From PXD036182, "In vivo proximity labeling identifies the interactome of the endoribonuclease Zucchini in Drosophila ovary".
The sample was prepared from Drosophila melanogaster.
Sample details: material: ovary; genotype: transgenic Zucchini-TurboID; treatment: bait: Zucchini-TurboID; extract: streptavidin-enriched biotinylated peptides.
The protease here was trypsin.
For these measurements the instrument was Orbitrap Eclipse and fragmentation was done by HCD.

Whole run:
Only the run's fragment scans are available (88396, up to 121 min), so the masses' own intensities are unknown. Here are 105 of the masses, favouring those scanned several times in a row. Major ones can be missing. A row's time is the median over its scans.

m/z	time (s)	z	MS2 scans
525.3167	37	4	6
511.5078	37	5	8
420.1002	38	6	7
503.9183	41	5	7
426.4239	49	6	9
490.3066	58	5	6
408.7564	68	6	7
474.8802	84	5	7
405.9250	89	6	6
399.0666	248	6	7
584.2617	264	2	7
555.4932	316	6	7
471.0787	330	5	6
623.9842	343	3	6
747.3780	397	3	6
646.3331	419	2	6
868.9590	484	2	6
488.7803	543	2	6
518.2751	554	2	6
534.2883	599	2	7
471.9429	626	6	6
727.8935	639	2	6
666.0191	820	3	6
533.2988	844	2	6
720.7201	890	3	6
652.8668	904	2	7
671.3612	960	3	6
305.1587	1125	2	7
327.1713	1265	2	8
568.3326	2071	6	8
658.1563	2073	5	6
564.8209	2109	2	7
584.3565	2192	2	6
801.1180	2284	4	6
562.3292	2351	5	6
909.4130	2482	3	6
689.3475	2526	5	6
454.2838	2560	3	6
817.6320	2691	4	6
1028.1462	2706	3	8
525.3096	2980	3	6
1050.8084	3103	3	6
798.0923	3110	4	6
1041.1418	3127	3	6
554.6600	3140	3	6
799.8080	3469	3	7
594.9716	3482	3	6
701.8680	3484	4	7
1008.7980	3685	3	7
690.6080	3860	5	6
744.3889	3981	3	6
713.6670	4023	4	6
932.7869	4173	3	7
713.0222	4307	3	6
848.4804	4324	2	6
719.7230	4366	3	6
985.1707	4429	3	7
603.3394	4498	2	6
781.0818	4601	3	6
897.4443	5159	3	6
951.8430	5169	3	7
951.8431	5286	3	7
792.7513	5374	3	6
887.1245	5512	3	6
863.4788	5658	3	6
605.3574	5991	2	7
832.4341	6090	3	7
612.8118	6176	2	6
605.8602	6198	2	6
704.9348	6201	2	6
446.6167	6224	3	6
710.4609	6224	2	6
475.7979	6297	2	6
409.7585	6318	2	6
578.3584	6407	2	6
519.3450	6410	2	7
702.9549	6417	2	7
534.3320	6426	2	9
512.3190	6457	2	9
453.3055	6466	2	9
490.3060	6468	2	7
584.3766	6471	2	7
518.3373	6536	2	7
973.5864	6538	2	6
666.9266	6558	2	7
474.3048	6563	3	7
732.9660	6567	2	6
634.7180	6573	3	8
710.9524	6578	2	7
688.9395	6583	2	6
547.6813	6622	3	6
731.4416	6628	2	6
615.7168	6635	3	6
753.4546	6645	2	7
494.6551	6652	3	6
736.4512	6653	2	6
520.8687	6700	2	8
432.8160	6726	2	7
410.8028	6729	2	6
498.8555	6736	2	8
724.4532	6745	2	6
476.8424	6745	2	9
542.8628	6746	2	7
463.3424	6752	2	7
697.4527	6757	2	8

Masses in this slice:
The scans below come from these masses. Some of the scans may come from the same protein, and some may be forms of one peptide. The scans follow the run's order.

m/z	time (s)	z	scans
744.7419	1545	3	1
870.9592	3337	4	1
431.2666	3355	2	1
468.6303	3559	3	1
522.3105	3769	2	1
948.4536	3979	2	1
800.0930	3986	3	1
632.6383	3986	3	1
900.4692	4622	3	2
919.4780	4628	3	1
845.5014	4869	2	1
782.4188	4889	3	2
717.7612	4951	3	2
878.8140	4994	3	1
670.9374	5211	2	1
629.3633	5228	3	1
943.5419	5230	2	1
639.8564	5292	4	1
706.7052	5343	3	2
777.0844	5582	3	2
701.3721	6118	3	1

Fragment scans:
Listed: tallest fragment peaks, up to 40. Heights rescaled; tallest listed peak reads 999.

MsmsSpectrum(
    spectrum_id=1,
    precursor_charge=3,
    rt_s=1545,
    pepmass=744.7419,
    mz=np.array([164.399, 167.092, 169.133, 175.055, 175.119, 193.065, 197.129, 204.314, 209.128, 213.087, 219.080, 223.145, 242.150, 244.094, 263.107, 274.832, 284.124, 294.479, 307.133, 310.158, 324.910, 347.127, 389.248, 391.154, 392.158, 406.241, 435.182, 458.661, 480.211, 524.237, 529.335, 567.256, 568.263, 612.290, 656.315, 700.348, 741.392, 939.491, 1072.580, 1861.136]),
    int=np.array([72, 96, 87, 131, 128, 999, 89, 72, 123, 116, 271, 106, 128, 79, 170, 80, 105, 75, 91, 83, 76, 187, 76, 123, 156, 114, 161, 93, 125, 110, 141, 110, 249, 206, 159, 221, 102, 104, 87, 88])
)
Peaks accounted for: nothing assigned
Putative peptide: not identified

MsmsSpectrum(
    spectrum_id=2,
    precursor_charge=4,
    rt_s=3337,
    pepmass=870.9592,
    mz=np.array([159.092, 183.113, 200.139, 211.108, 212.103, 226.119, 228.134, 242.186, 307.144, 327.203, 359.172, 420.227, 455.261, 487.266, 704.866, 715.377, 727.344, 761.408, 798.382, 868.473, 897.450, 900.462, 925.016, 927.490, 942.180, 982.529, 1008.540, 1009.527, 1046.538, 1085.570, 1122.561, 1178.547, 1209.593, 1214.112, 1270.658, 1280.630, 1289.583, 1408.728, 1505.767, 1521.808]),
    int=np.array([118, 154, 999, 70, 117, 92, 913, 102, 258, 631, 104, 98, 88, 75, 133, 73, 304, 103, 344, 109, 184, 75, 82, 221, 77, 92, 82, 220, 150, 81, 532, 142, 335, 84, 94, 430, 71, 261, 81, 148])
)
Peaks accounted for:
200.139 → a2+
211.108 → b2-NH3+
212.103 → internal PN
226.119 → internal QP
228.134 → b2+
242.186 → internal KL
307.144 → y2+
327.203 → b3+
359.172 → internal PNF
420.227 → y3+
455.261 → b4+
487.266 → internal PNFK
704.866 → y13++
715.377 → internal PNFKLD
727.344 → y6+
761.408 → y14++
798.382 → y7+
868.473 → y16++
897.450 → y8+
925.016 → y17++
982.529 → y18++
1009.527 → y27+++
1122.561 → y10+
1209.593 → y11+
1214.112 → y22++
1270.658 → y23++
1280.630 → y12+
1408.728 → y13+
1521.808 → y14+
Putative peptide: NLVQPNFKLDANYDLTILKASPQVAGSYLC[Carbamidomethyl]K (99%)

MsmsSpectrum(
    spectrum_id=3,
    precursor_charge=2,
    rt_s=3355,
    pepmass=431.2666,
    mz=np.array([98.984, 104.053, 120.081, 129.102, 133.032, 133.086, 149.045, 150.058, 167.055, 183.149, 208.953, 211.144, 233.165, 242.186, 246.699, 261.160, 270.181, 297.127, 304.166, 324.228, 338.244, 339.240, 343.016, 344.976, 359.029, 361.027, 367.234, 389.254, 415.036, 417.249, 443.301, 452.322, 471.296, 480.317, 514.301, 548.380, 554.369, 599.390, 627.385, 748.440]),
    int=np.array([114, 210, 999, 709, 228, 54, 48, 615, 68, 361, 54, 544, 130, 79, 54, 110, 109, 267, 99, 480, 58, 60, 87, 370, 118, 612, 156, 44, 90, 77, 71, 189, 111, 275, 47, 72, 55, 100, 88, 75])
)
Peaks accounted for: nothing assigned
Putative peptide: unknown

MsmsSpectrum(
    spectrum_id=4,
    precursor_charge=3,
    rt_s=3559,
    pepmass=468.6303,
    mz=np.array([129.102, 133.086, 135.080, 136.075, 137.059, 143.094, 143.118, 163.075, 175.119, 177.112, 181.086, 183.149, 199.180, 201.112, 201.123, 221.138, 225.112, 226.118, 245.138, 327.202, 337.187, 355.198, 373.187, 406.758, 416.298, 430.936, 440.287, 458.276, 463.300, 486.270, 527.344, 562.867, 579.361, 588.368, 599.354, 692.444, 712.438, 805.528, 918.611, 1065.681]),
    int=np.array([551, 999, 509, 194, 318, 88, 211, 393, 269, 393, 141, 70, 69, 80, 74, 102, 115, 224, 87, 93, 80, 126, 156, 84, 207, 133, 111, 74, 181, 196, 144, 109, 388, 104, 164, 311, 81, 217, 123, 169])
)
Peaks accounted for:
136.075 → Y immonium
175.119 → y1+
183.149 → a2+
373.187 → internal PQF
416.298 → y3+
430.936 → y10+++
458.276 → a4+
486.270 → b4+
579.361 → y4+
599.354 → b5+
692.444 → y5+
712.438 → b6+
805.528 → y6+
918.611 → y7+
1065.681 → y8+
Putative peptide: LPQFIILYIKR (99%)

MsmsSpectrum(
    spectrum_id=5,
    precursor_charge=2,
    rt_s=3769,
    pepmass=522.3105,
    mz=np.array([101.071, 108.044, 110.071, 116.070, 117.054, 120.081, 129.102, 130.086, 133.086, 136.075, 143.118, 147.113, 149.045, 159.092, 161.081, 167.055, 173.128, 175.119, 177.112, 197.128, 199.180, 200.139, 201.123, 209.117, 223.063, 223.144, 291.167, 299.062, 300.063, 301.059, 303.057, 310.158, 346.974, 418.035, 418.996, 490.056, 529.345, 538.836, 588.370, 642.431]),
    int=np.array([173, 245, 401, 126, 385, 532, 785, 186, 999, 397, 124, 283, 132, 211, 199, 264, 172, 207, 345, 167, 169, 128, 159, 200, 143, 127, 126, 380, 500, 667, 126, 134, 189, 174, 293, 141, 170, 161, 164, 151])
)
Peaks accounted for: nothing assigned
Putative peptide: unassigned

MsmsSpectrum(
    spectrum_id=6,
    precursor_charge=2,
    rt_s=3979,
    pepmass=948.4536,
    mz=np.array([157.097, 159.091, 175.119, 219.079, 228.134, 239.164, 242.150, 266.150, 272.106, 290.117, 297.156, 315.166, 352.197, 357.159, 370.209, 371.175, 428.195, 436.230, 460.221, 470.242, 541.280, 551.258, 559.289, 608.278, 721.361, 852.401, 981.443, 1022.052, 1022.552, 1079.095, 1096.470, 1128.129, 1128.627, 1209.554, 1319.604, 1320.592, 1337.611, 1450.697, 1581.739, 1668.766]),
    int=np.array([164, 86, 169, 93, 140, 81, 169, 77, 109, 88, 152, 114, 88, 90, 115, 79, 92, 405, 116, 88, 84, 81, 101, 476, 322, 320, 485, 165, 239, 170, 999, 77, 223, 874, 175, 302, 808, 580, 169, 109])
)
Peaks accounted for:
157.097 → b2+
175.119 → y1+
219.079 → internal SM
228.134 → b3+
242.150 → internal LQ
272.106 → internal ASM-H2O
290.117 → internal ASM
297.156 → b4-H2O+
315.166 → b4+
428.195 → b5-H2O+
436.230 → y3+
460.221 → internal SMLQ
541.280 → b6-H2O+
551.258 → y4+
559.289 → b6+
608.278 → y5+
721.361 → y6+
852.401 → y7+
981.443 → y8+
1096.470 → y9+
1209.554 → y10+
1319.604 → y11-H2O+
1320.592 → y11-NH3+
1337.611 → y11+
1450.697 → y12+
1581.739 → y13+
1668.766 → y14+
Putative peptide: GVASMLQIDEMLGDFNR (99%)

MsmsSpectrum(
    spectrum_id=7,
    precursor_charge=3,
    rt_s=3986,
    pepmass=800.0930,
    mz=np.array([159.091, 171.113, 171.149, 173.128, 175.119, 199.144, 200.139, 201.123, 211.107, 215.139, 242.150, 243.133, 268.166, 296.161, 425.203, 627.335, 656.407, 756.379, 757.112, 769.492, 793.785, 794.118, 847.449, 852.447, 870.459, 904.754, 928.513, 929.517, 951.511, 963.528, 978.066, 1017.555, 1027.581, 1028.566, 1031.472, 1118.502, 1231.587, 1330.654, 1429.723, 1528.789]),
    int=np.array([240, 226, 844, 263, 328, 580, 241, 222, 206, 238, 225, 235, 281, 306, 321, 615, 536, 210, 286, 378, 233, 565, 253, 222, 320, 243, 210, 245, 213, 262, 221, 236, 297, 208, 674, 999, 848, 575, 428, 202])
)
Peaks accounted for:
171.149 → a2+
173.128 → internal VT-CO
175.119 → y1+
199.144 → b2+
201.123 → internal VT
627.335 → y5+
756.379 → y6+
852.447 → b9-H2O+
870.459 → b9+
951.511 → b10-H2O+
1031.472 → y9+
1118.502 → y10+
1231.587 → y11+
1330.654 → y12+
1429.723 → y13+
1528.789 → y14+
Putative peptide: VVTGSESPIVVVLSGSMEPAFHR (90%)

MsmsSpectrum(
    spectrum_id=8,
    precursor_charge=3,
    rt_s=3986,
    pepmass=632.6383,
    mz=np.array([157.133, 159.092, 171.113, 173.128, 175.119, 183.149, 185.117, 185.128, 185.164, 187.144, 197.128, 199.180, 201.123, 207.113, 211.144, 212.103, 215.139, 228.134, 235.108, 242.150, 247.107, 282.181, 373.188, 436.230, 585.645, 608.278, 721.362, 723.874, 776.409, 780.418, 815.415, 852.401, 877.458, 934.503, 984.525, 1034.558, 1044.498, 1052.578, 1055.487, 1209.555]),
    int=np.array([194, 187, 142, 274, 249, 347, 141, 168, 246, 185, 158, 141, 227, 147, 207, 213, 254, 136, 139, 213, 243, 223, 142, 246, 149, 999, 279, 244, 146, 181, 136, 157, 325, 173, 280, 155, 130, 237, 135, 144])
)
The same neutral mass as scan 6, in a different charge state and at about the same time. The peaks in common include that scan's b3+, y1+, y3+, y5+, y6+, y7+ and y10+.
Peaks accounted for:
175.119 → y1+
228.134 → b3+
373.188 → internal MLQ
436.230 → y3+
608.278 → y5+
721.362 → y6+
852.401 → y7+
1044.498 → b10+
1209.555 → y10+
Putative peptide: GVASMLQIDEMLGDFNR (90%)

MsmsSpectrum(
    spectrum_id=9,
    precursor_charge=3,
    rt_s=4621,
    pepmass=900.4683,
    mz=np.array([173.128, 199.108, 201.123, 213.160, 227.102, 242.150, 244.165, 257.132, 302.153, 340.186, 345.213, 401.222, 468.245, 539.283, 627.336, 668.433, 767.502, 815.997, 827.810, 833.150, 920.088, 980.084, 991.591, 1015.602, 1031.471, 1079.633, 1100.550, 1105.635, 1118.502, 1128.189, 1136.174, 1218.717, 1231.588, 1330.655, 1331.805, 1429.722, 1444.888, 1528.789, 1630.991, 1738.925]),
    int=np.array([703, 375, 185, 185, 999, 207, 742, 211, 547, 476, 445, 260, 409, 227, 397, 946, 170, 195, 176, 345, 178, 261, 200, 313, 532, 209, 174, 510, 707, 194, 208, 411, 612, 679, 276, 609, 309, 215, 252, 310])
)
Compared with scan 7, this peptide measures about 301.13 Da heavier. Shared peaks include that scan's y5+, y9+, y10+, y11+, y12+, y13+ and y14+.
Peaks accounted for:
257.132 → y4-NH3++
302.153 → b3+
401.222 → b4+
627.336 → y5+
1031.471 → y9+
1100.550 → y21++
1118.502 → y10+
1231.588 → y11+
1330.655 → y12+
1429.722 → y13+
1528.789 → y14+
1738.925 → y16+
Putative peptide: GLMVVTGSESPIVVVLSGSMEPAFHR (90%)

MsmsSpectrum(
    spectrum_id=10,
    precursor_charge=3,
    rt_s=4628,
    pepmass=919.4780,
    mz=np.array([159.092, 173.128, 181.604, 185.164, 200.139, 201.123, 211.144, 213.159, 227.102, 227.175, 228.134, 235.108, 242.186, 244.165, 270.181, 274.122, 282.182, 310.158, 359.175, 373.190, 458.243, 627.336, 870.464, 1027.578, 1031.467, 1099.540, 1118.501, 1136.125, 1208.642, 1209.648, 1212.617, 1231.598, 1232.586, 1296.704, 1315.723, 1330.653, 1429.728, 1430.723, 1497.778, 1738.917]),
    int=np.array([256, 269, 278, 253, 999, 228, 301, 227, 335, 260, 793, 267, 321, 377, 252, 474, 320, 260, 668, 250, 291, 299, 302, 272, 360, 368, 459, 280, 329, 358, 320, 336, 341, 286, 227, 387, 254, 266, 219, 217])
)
Peaks accounted for:
200.139 → a2+
228.134 → b2+
359.175 → b3+
458.243 → b4+
627.336 → y5+
1031.467 → y9+
1118.501 → y10+
1231.598 → y11+
1330.653 → y12+
1429.728 → y13+
1430.723 → y13+ isotope
1738.917 → y16+
Putative peptide: [Carbamidomethyl]-GLMVVTGSESPIVVVLSGSMEPAFHR (35%)

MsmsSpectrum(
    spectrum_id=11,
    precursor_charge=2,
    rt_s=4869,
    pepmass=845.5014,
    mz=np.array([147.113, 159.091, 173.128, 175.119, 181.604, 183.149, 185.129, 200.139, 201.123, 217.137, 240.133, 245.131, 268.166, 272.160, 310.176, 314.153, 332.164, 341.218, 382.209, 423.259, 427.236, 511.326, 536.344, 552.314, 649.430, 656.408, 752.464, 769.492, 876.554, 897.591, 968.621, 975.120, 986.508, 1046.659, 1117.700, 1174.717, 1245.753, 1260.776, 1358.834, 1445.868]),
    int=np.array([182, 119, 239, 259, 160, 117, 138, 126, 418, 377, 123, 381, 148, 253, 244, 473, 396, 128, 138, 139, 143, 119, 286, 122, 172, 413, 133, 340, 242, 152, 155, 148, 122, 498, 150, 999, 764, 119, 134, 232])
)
Peaks accounted for:
147.113 → y1+
173.128 → internal LS-CO
185.129 → internal LA
201.123 → internal LS
217.137 → a2+
245.131 → b2+
272.160 → internal SLA
310.176 → y2+
314.153 → b3-H2O+
332.164 → b3+
341.218 → internal INI
423.259 → y3+
427.236 → b4-H2O+
536.344 → y4+
649.430 → y5+
876.554 → y7+
1046.659 → y9+
1117.700 → y10+
1174.717 → y11+
1245.753 → y12+
1358.834 → y13+
1445.868 → y14+
Putative peptide: MLSLAGAGINILLLYK (99%)

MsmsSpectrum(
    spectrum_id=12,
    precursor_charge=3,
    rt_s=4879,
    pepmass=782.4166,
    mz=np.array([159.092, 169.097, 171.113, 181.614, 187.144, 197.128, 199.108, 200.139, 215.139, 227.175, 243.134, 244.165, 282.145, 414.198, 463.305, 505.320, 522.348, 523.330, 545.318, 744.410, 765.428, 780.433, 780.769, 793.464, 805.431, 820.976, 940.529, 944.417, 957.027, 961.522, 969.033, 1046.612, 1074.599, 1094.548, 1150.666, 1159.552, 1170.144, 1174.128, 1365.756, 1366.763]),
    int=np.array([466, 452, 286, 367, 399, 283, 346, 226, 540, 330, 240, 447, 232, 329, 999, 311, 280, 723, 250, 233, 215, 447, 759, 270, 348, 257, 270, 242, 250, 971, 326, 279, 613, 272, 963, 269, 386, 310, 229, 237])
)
Peaks accounted for:
244.165 → y2+
545.318 → b5+
805.431 → b7+
944.417 → y7+
961.522 → b9+
1046.612 → a10+
1074.599 → b10+
1094.548 → y9-CH4SO+
Putative peptide: ARGFLPYVGIITIFM[Oxidation]NEYPK (90%)

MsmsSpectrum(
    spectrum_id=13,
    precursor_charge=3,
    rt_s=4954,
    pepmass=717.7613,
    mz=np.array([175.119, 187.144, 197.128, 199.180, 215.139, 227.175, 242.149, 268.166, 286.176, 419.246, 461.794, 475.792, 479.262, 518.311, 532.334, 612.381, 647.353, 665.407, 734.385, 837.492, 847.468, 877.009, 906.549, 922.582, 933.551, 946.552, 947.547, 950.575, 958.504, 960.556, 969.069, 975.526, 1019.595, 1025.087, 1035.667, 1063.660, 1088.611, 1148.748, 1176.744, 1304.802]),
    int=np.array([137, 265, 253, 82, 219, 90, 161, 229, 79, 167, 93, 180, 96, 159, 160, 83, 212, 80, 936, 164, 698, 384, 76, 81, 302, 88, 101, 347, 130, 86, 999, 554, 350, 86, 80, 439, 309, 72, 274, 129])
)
Peaks accounted for:
175.119 → y1+
187.144 → a2+
197.128 → b2-H2O+
199.180 → internal LL-CO
215.139 → b2+
227.175 → internal LL
242.149 → internal QL
268.166 → b3-H2O+
286.176 → b3+
419.246 → y3+
475.792 → b9++
479.262 → y8-H2O++
518.311 → y4+
532.334 → b10++
612.381 → b6+
647.353 → y5+
734.385 → y6+
837.492 → b8+
847.468 → y7+
877.009 → y15++
922.582 → a9+
933.551 → y16++
950.575 → b9+
958.504 → y8-NH3+
960.556 → y17-NH3++
969.069 → y17++
975.526 → y8+
1019.595 → y18++
1035.667 → a10+
1063.660 → b10+
1088.611 → y9+
1148.748 → a11+
1176.744 → b11+
1304.802 → b12+
Putative peptide: LTALGRPQLLLQLSEVIMR (99%)

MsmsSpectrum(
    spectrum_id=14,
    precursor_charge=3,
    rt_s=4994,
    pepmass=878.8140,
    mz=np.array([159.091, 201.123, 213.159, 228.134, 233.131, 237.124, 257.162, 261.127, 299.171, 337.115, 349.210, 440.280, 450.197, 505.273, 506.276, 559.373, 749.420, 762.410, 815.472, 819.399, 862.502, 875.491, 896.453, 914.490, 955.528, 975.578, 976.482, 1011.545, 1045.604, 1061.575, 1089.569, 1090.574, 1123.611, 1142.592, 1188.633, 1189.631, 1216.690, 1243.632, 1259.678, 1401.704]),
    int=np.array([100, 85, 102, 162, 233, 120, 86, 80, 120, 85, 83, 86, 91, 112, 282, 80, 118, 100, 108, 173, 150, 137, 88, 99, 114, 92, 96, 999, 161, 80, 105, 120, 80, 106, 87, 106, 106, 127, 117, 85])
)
Peaks accounted for:
159.091 → W immonium
257.162 → y2-H2O+
762.410 → y6+
875.491 → y7+
976.482 → b8+
1045.604 → y9+
1061.575 → a9+
1089.569 → b9+
1090.574 → b9+ isotope
1188.633 → b10+
1189.631 → b10+ isotope
1259.678 → b11+
Putative peptide: YLNSDRINIVATTQGILTSLWQK (90%)
Probably mixed in: M[Oxidation]LPPDVQVILLSATMPPDVLEVSR (3+, m/z 879.47): b2+ 261.127, b8+ 896.453, y8+ 914.490, y9+ 1011.545, y11+ 1243.632, y13+ 1401.704

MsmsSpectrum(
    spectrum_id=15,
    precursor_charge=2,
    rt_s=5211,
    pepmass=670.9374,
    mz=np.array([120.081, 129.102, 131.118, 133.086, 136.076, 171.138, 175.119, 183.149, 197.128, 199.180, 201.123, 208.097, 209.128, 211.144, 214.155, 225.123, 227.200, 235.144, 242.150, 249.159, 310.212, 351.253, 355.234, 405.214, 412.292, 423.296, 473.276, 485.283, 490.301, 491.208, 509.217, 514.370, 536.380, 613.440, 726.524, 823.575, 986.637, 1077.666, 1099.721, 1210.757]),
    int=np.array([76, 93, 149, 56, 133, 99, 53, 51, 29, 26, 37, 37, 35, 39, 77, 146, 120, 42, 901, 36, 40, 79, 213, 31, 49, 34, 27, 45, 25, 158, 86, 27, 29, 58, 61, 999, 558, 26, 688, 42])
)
Peaks accounted for:
136.076 → Y immonium
175.119 → y1+
183.149 → internal PI-CO
211.144 → internal PI
214.155 → a2+
225.123 → b2-NH3+
242.150 → b2+
310.212 → internal PIV
355.234 → b3+
405.214 → internal QIY
412.292 → y7++
423.296 → internal PIVL
473.276 → internal YPIV
514.370 → y4+
536.380 → internal PIVLL
613.440 → y5+
726.524 → y6+
823.575 → y7+
986.637 → y8+
1099.721 → y9+
1210.757 → y10-NH3+
Putative peptide: LQIYPIVLLLR (99%)

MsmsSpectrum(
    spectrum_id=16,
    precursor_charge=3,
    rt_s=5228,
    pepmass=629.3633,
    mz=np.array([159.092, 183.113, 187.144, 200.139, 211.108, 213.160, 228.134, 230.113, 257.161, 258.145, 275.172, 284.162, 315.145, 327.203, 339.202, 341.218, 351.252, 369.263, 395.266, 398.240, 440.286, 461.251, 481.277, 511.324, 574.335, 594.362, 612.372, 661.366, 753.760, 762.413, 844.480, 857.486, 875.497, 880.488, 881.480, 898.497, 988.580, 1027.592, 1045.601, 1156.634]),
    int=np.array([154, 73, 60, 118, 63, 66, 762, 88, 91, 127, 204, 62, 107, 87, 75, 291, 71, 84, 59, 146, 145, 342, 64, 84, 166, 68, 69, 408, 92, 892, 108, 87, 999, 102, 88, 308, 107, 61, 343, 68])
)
Relative to scan 14, the neutral mass is about 748.35 Da lighter. Shared peaks include scan 14's y6+, y7+ and y9+. Shifted by that mass: that scan's b8+ to 228.134 (b2+ here), b9+ to 341.218 (b3+ here), b10+ to 440.286 (b4+ here), b11+ to 511.324 (b5+ here).
Peaks accounted for:
159.092 → W immonium
200.139 → a2+
211.108 → b2-NH3+
213.160 → internal IV
228.134 → b2+
230.113 → internal TQ
257.161 → y2-H2O+
258.145 → y2-NH3+
275.172 → y2+
315.145 → internal WQ
327.203 → internal NIV
341.218 → b3+
398.240 → internal NIVA
440.286 → b4+
461.251 → y3+
511.324 → b5+
574.335 → y4+
594.362 → b6-H2O+
612.372 → b6+
661.366 → y5+
762.413 → y6+
857.486 → y7-H2O+
875.497 → y7+
880.488 → b9-H2O+
881.480 → b9-NH3+
898.497 → b9+
988.580 → y8+
1027.592 → y9-H2O+
1045.601 → y9+
1156.634 → y10-NH3+
Putative peptide: INIVATTQGILTSLWQK (99%)

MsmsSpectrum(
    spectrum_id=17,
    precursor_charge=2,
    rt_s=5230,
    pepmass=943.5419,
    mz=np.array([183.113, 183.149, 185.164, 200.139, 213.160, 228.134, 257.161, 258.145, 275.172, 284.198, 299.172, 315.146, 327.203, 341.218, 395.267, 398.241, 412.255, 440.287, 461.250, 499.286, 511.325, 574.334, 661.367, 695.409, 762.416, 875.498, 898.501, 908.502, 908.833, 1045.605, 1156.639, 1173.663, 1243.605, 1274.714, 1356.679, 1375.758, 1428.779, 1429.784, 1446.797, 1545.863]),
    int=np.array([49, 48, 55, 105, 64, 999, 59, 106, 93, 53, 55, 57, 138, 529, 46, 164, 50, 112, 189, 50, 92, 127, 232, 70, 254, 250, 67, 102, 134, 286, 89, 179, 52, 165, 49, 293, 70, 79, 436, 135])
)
Same neutral mass as scan 16, in a different charge state and at about the same time. Shared peaks include scan 16's b9+, y2+, y3+, y4+, y5+, y6+, y7+ and y9+.
Peaks accounted for:
185.164 → internal IV-CO
200.139 → a2+
213.160 → internal IV
228.134 → b2+
257.161 → y2-H2O+
258.145 → y2-NH3+
275.172 → y2+
284.198 → internal IVA
299.172 → internal QGI
315.146 → internal WQ
327.203 → internal NIV
341.218 → b3+
398.241 → internal NIVA
412.255 → internal QGIL
440.287 → b4+
461.250 → y3+
511.325 → b5+
574.334 → y4+
661.367 → y5+
695.409 → b7-H2O+
762.416 → y6+
875.498 → y7+
898.501 → b9+
1045.605 → y9+
1156.639 → y10-NH3+
1173.663 → y10+
1274.714 → y11+
1375.758 → y12+
1428.779 → y13-H2O+
1429.784 → y13-H2O+ isotope
1446.797 → y13+
1545.863 → y14+
Putative peptide: INIVATTQGILTSLWQK (99%)

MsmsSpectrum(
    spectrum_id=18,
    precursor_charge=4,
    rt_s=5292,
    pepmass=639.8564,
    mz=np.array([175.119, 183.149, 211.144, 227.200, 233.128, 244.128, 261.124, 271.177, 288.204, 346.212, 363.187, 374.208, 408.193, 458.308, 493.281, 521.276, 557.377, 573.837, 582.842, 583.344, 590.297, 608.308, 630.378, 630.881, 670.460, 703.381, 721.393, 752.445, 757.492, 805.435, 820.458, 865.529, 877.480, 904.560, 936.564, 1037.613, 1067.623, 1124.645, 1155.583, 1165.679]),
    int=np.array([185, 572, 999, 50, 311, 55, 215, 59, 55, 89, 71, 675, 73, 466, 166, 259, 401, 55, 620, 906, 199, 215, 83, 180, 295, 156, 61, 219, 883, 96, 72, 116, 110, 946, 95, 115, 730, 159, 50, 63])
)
Peaks accounted for: nothing assigned
Putative peptide: unassigned

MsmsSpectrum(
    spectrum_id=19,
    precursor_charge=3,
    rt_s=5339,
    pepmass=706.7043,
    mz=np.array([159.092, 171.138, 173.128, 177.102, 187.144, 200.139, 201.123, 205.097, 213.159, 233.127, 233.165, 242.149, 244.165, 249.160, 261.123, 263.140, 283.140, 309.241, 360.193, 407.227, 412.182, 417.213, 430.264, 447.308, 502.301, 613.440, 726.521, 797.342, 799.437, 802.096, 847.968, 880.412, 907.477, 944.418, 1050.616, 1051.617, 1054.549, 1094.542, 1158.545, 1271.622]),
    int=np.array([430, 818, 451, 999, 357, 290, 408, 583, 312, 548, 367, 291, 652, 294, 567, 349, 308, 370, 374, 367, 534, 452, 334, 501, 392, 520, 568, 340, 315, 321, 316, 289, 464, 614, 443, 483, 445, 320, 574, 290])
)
Peaks accounted for:
177.102 → a2+
205.097 → b2+
244.165 → y2+
360.193 → internal PYV
407.227 → y3+
417.213 → internal PYVG
797.342 → y6+
880.412 → y7-CH4SO+
944.418 → y7+
1094.542 → y9-CH4SO+
1158.545 → y9+
1271.622 → y10+
Putative peptide: GFLPYVGIITIFM[Oxidation]NEYPK (90%)

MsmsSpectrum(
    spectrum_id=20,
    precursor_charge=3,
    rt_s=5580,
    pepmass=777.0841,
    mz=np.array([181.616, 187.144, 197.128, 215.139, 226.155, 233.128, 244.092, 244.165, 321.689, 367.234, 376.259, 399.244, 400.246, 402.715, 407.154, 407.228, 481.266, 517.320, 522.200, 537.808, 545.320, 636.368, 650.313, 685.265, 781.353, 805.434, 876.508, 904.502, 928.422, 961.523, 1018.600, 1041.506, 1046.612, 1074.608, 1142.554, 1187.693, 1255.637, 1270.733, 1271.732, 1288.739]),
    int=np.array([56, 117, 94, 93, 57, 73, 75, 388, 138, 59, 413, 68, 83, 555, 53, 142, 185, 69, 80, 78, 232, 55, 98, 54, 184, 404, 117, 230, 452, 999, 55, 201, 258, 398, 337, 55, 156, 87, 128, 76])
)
Compared with scan 12, this peptide measures about 16.00 Da lighter. Recurring here: scan 12's b5+, b7+, b9+, b10+ and y2+. Moved by the same mass: scan 12's y7+ to 928.422.
Peaks accounted for:
187.144 → internal IT-CO
197.128 → internal IT-H2O
215.139 → internal IT
226.155 → y2-H2O+
244.092 → internal NE
244.165 → y2+
321.689 → b6++
407.154 → internal NEY
407.228 → y3+
481.266 → b9++
517.320 → a5+
522.200 → internal FMNE
537.808 → b10++
545.320 → b5+
650.313 → y5+
781.353 → y6+
805.434 → b7+
876.508 → a8+
904.502 → b8+
928.422 → y7+
961.523 → b9+
1041.506 → y8+
1046.612 → a10+
1074.608 → b10+
1142.554 → y9+
1187.693 → b11+
1255.637 → y10+
1270.733 → b12-H2O+
1271.732 → b12-H2O+ isotope
1288.739 → b12+
Putative peptide: ARGFLPYVGIITIFMNEYPK (99%)

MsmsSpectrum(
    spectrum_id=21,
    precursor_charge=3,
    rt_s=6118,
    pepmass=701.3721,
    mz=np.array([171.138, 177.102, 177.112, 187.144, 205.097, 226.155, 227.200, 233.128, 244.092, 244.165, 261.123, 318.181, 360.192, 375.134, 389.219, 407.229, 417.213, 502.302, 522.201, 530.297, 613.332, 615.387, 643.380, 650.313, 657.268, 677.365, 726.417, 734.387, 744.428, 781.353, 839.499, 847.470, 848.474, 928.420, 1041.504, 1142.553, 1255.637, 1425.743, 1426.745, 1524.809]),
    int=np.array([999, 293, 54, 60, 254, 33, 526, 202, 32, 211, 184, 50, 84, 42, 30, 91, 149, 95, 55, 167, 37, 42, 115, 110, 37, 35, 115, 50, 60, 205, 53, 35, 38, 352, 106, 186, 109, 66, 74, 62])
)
Compared with scan 19, the neutral mass is about 16.00 Da lighter. Recurring here: scan 19's b2+, y2+ and y3+. Shifted by that mass: that scan's y6+ to 781.353, y7+ to 928.420, y9+ to 1142.553, y10+ to 1255.637.
Peaks accounted for:
177.102 → a2+
205.097 → b2+
226.155 → y2-H2O+
233.128 → internal PY-CO
244.092 → internal NE
244.165 → y2+
261.123 → internal PY
318.181 → b3+
360.192 → internal PYV
375.134 → internal MNE
389.219 → y3-H2O+
407.229 → y3+
417.213 → internal PYVG
522.201 → internal FMNE
530.297 → internal PYVGI
643.380 → internal PYVGII
650.313 → y5+
677.365 → b6+
734.387 → b7+
781.353 → y6+
847.470 → b8+
928.420 → y7+
1041.504 → y8+
1142.553 → y9+
1255.637 → y10+
1425.743 → y12+
1426.745 → y12+ isotope
1524.809 → y13+
Putative peptide: GFLPYVGIITIFMNEYPK (99%)

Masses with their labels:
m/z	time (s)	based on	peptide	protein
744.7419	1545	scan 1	unknown	-
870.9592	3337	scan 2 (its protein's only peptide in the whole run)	NLVQPNFKLDANYDLTILKASPQVAGSYLC[Carbamidomethyl]K	babos (rests on one peptide)
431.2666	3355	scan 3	unknown	-
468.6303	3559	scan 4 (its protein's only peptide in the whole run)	LPQFIILYIKR	Usp39 (rests on one peptide)
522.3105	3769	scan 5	unknown	-
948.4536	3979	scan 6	GVASMLQIDEMLGDFNR	twr
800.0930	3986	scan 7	VVTGSESPIVVVLSGSMEPAFHR	twr
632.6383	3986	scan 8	GVASMLQIDEMLGDFNR	twr
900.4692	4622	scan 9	GLMVVTGSESPIVVVLSGSMEPAFHR	twr
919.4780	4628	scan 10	[Carbamidomethyl]-GLMVVTGSESPIVVVLSGSMEPAFHR (only a guess)	twr, if the peptide is right
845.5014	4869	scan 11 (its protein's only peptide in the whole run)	MLSLAGAGINILLLYK	Alg10 (rests on one peptide)
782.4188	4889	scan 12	ARGFLPYVGIITIFM[Oxidation]NEYPK	twr
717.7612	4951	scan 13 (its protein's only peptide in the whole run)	LTALGRPQLLLQLSEVIMR	slgA (or a close relative) (rests on one peptide)
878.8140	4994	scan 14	YLNSDRINIVATTQGILTSLWQK	Ostm1
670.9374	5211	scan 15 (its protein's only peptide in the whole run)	LQIYPIVLLLR	Dlg5 (rests on one peptide)
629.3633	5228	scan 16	INIVATTQGILTSLWQK	Ostm1
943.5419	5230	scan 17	INIVATTQGILTSLWQK	Ostm1
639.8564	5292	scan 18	unknown	-
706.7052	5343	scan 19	GFLPYVGIITIFM[Oxidation]NEYPK	twr
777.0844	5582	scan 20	ARGFLPYVGIITIFMNEYPK	twr
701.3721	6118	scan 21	GFLPYVGIITIFMNEYPK	twr

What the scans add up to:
- Scans 6, 7, 8, 9, 12, 19, 20 and 21: 5 peptides of Signal peptidase complex catalytic subunit SEC11 (twr, Q3YMT4). These scans cover residues 2-18, 44-69 and 148-167 of its 186 residues. Scan 10 may belong here too.
- Scans 14, 16 and 17: 2 peptides of GH26007p (Ostm1, Q95SH7). These scans cover residues 84-106 of its 315 residues.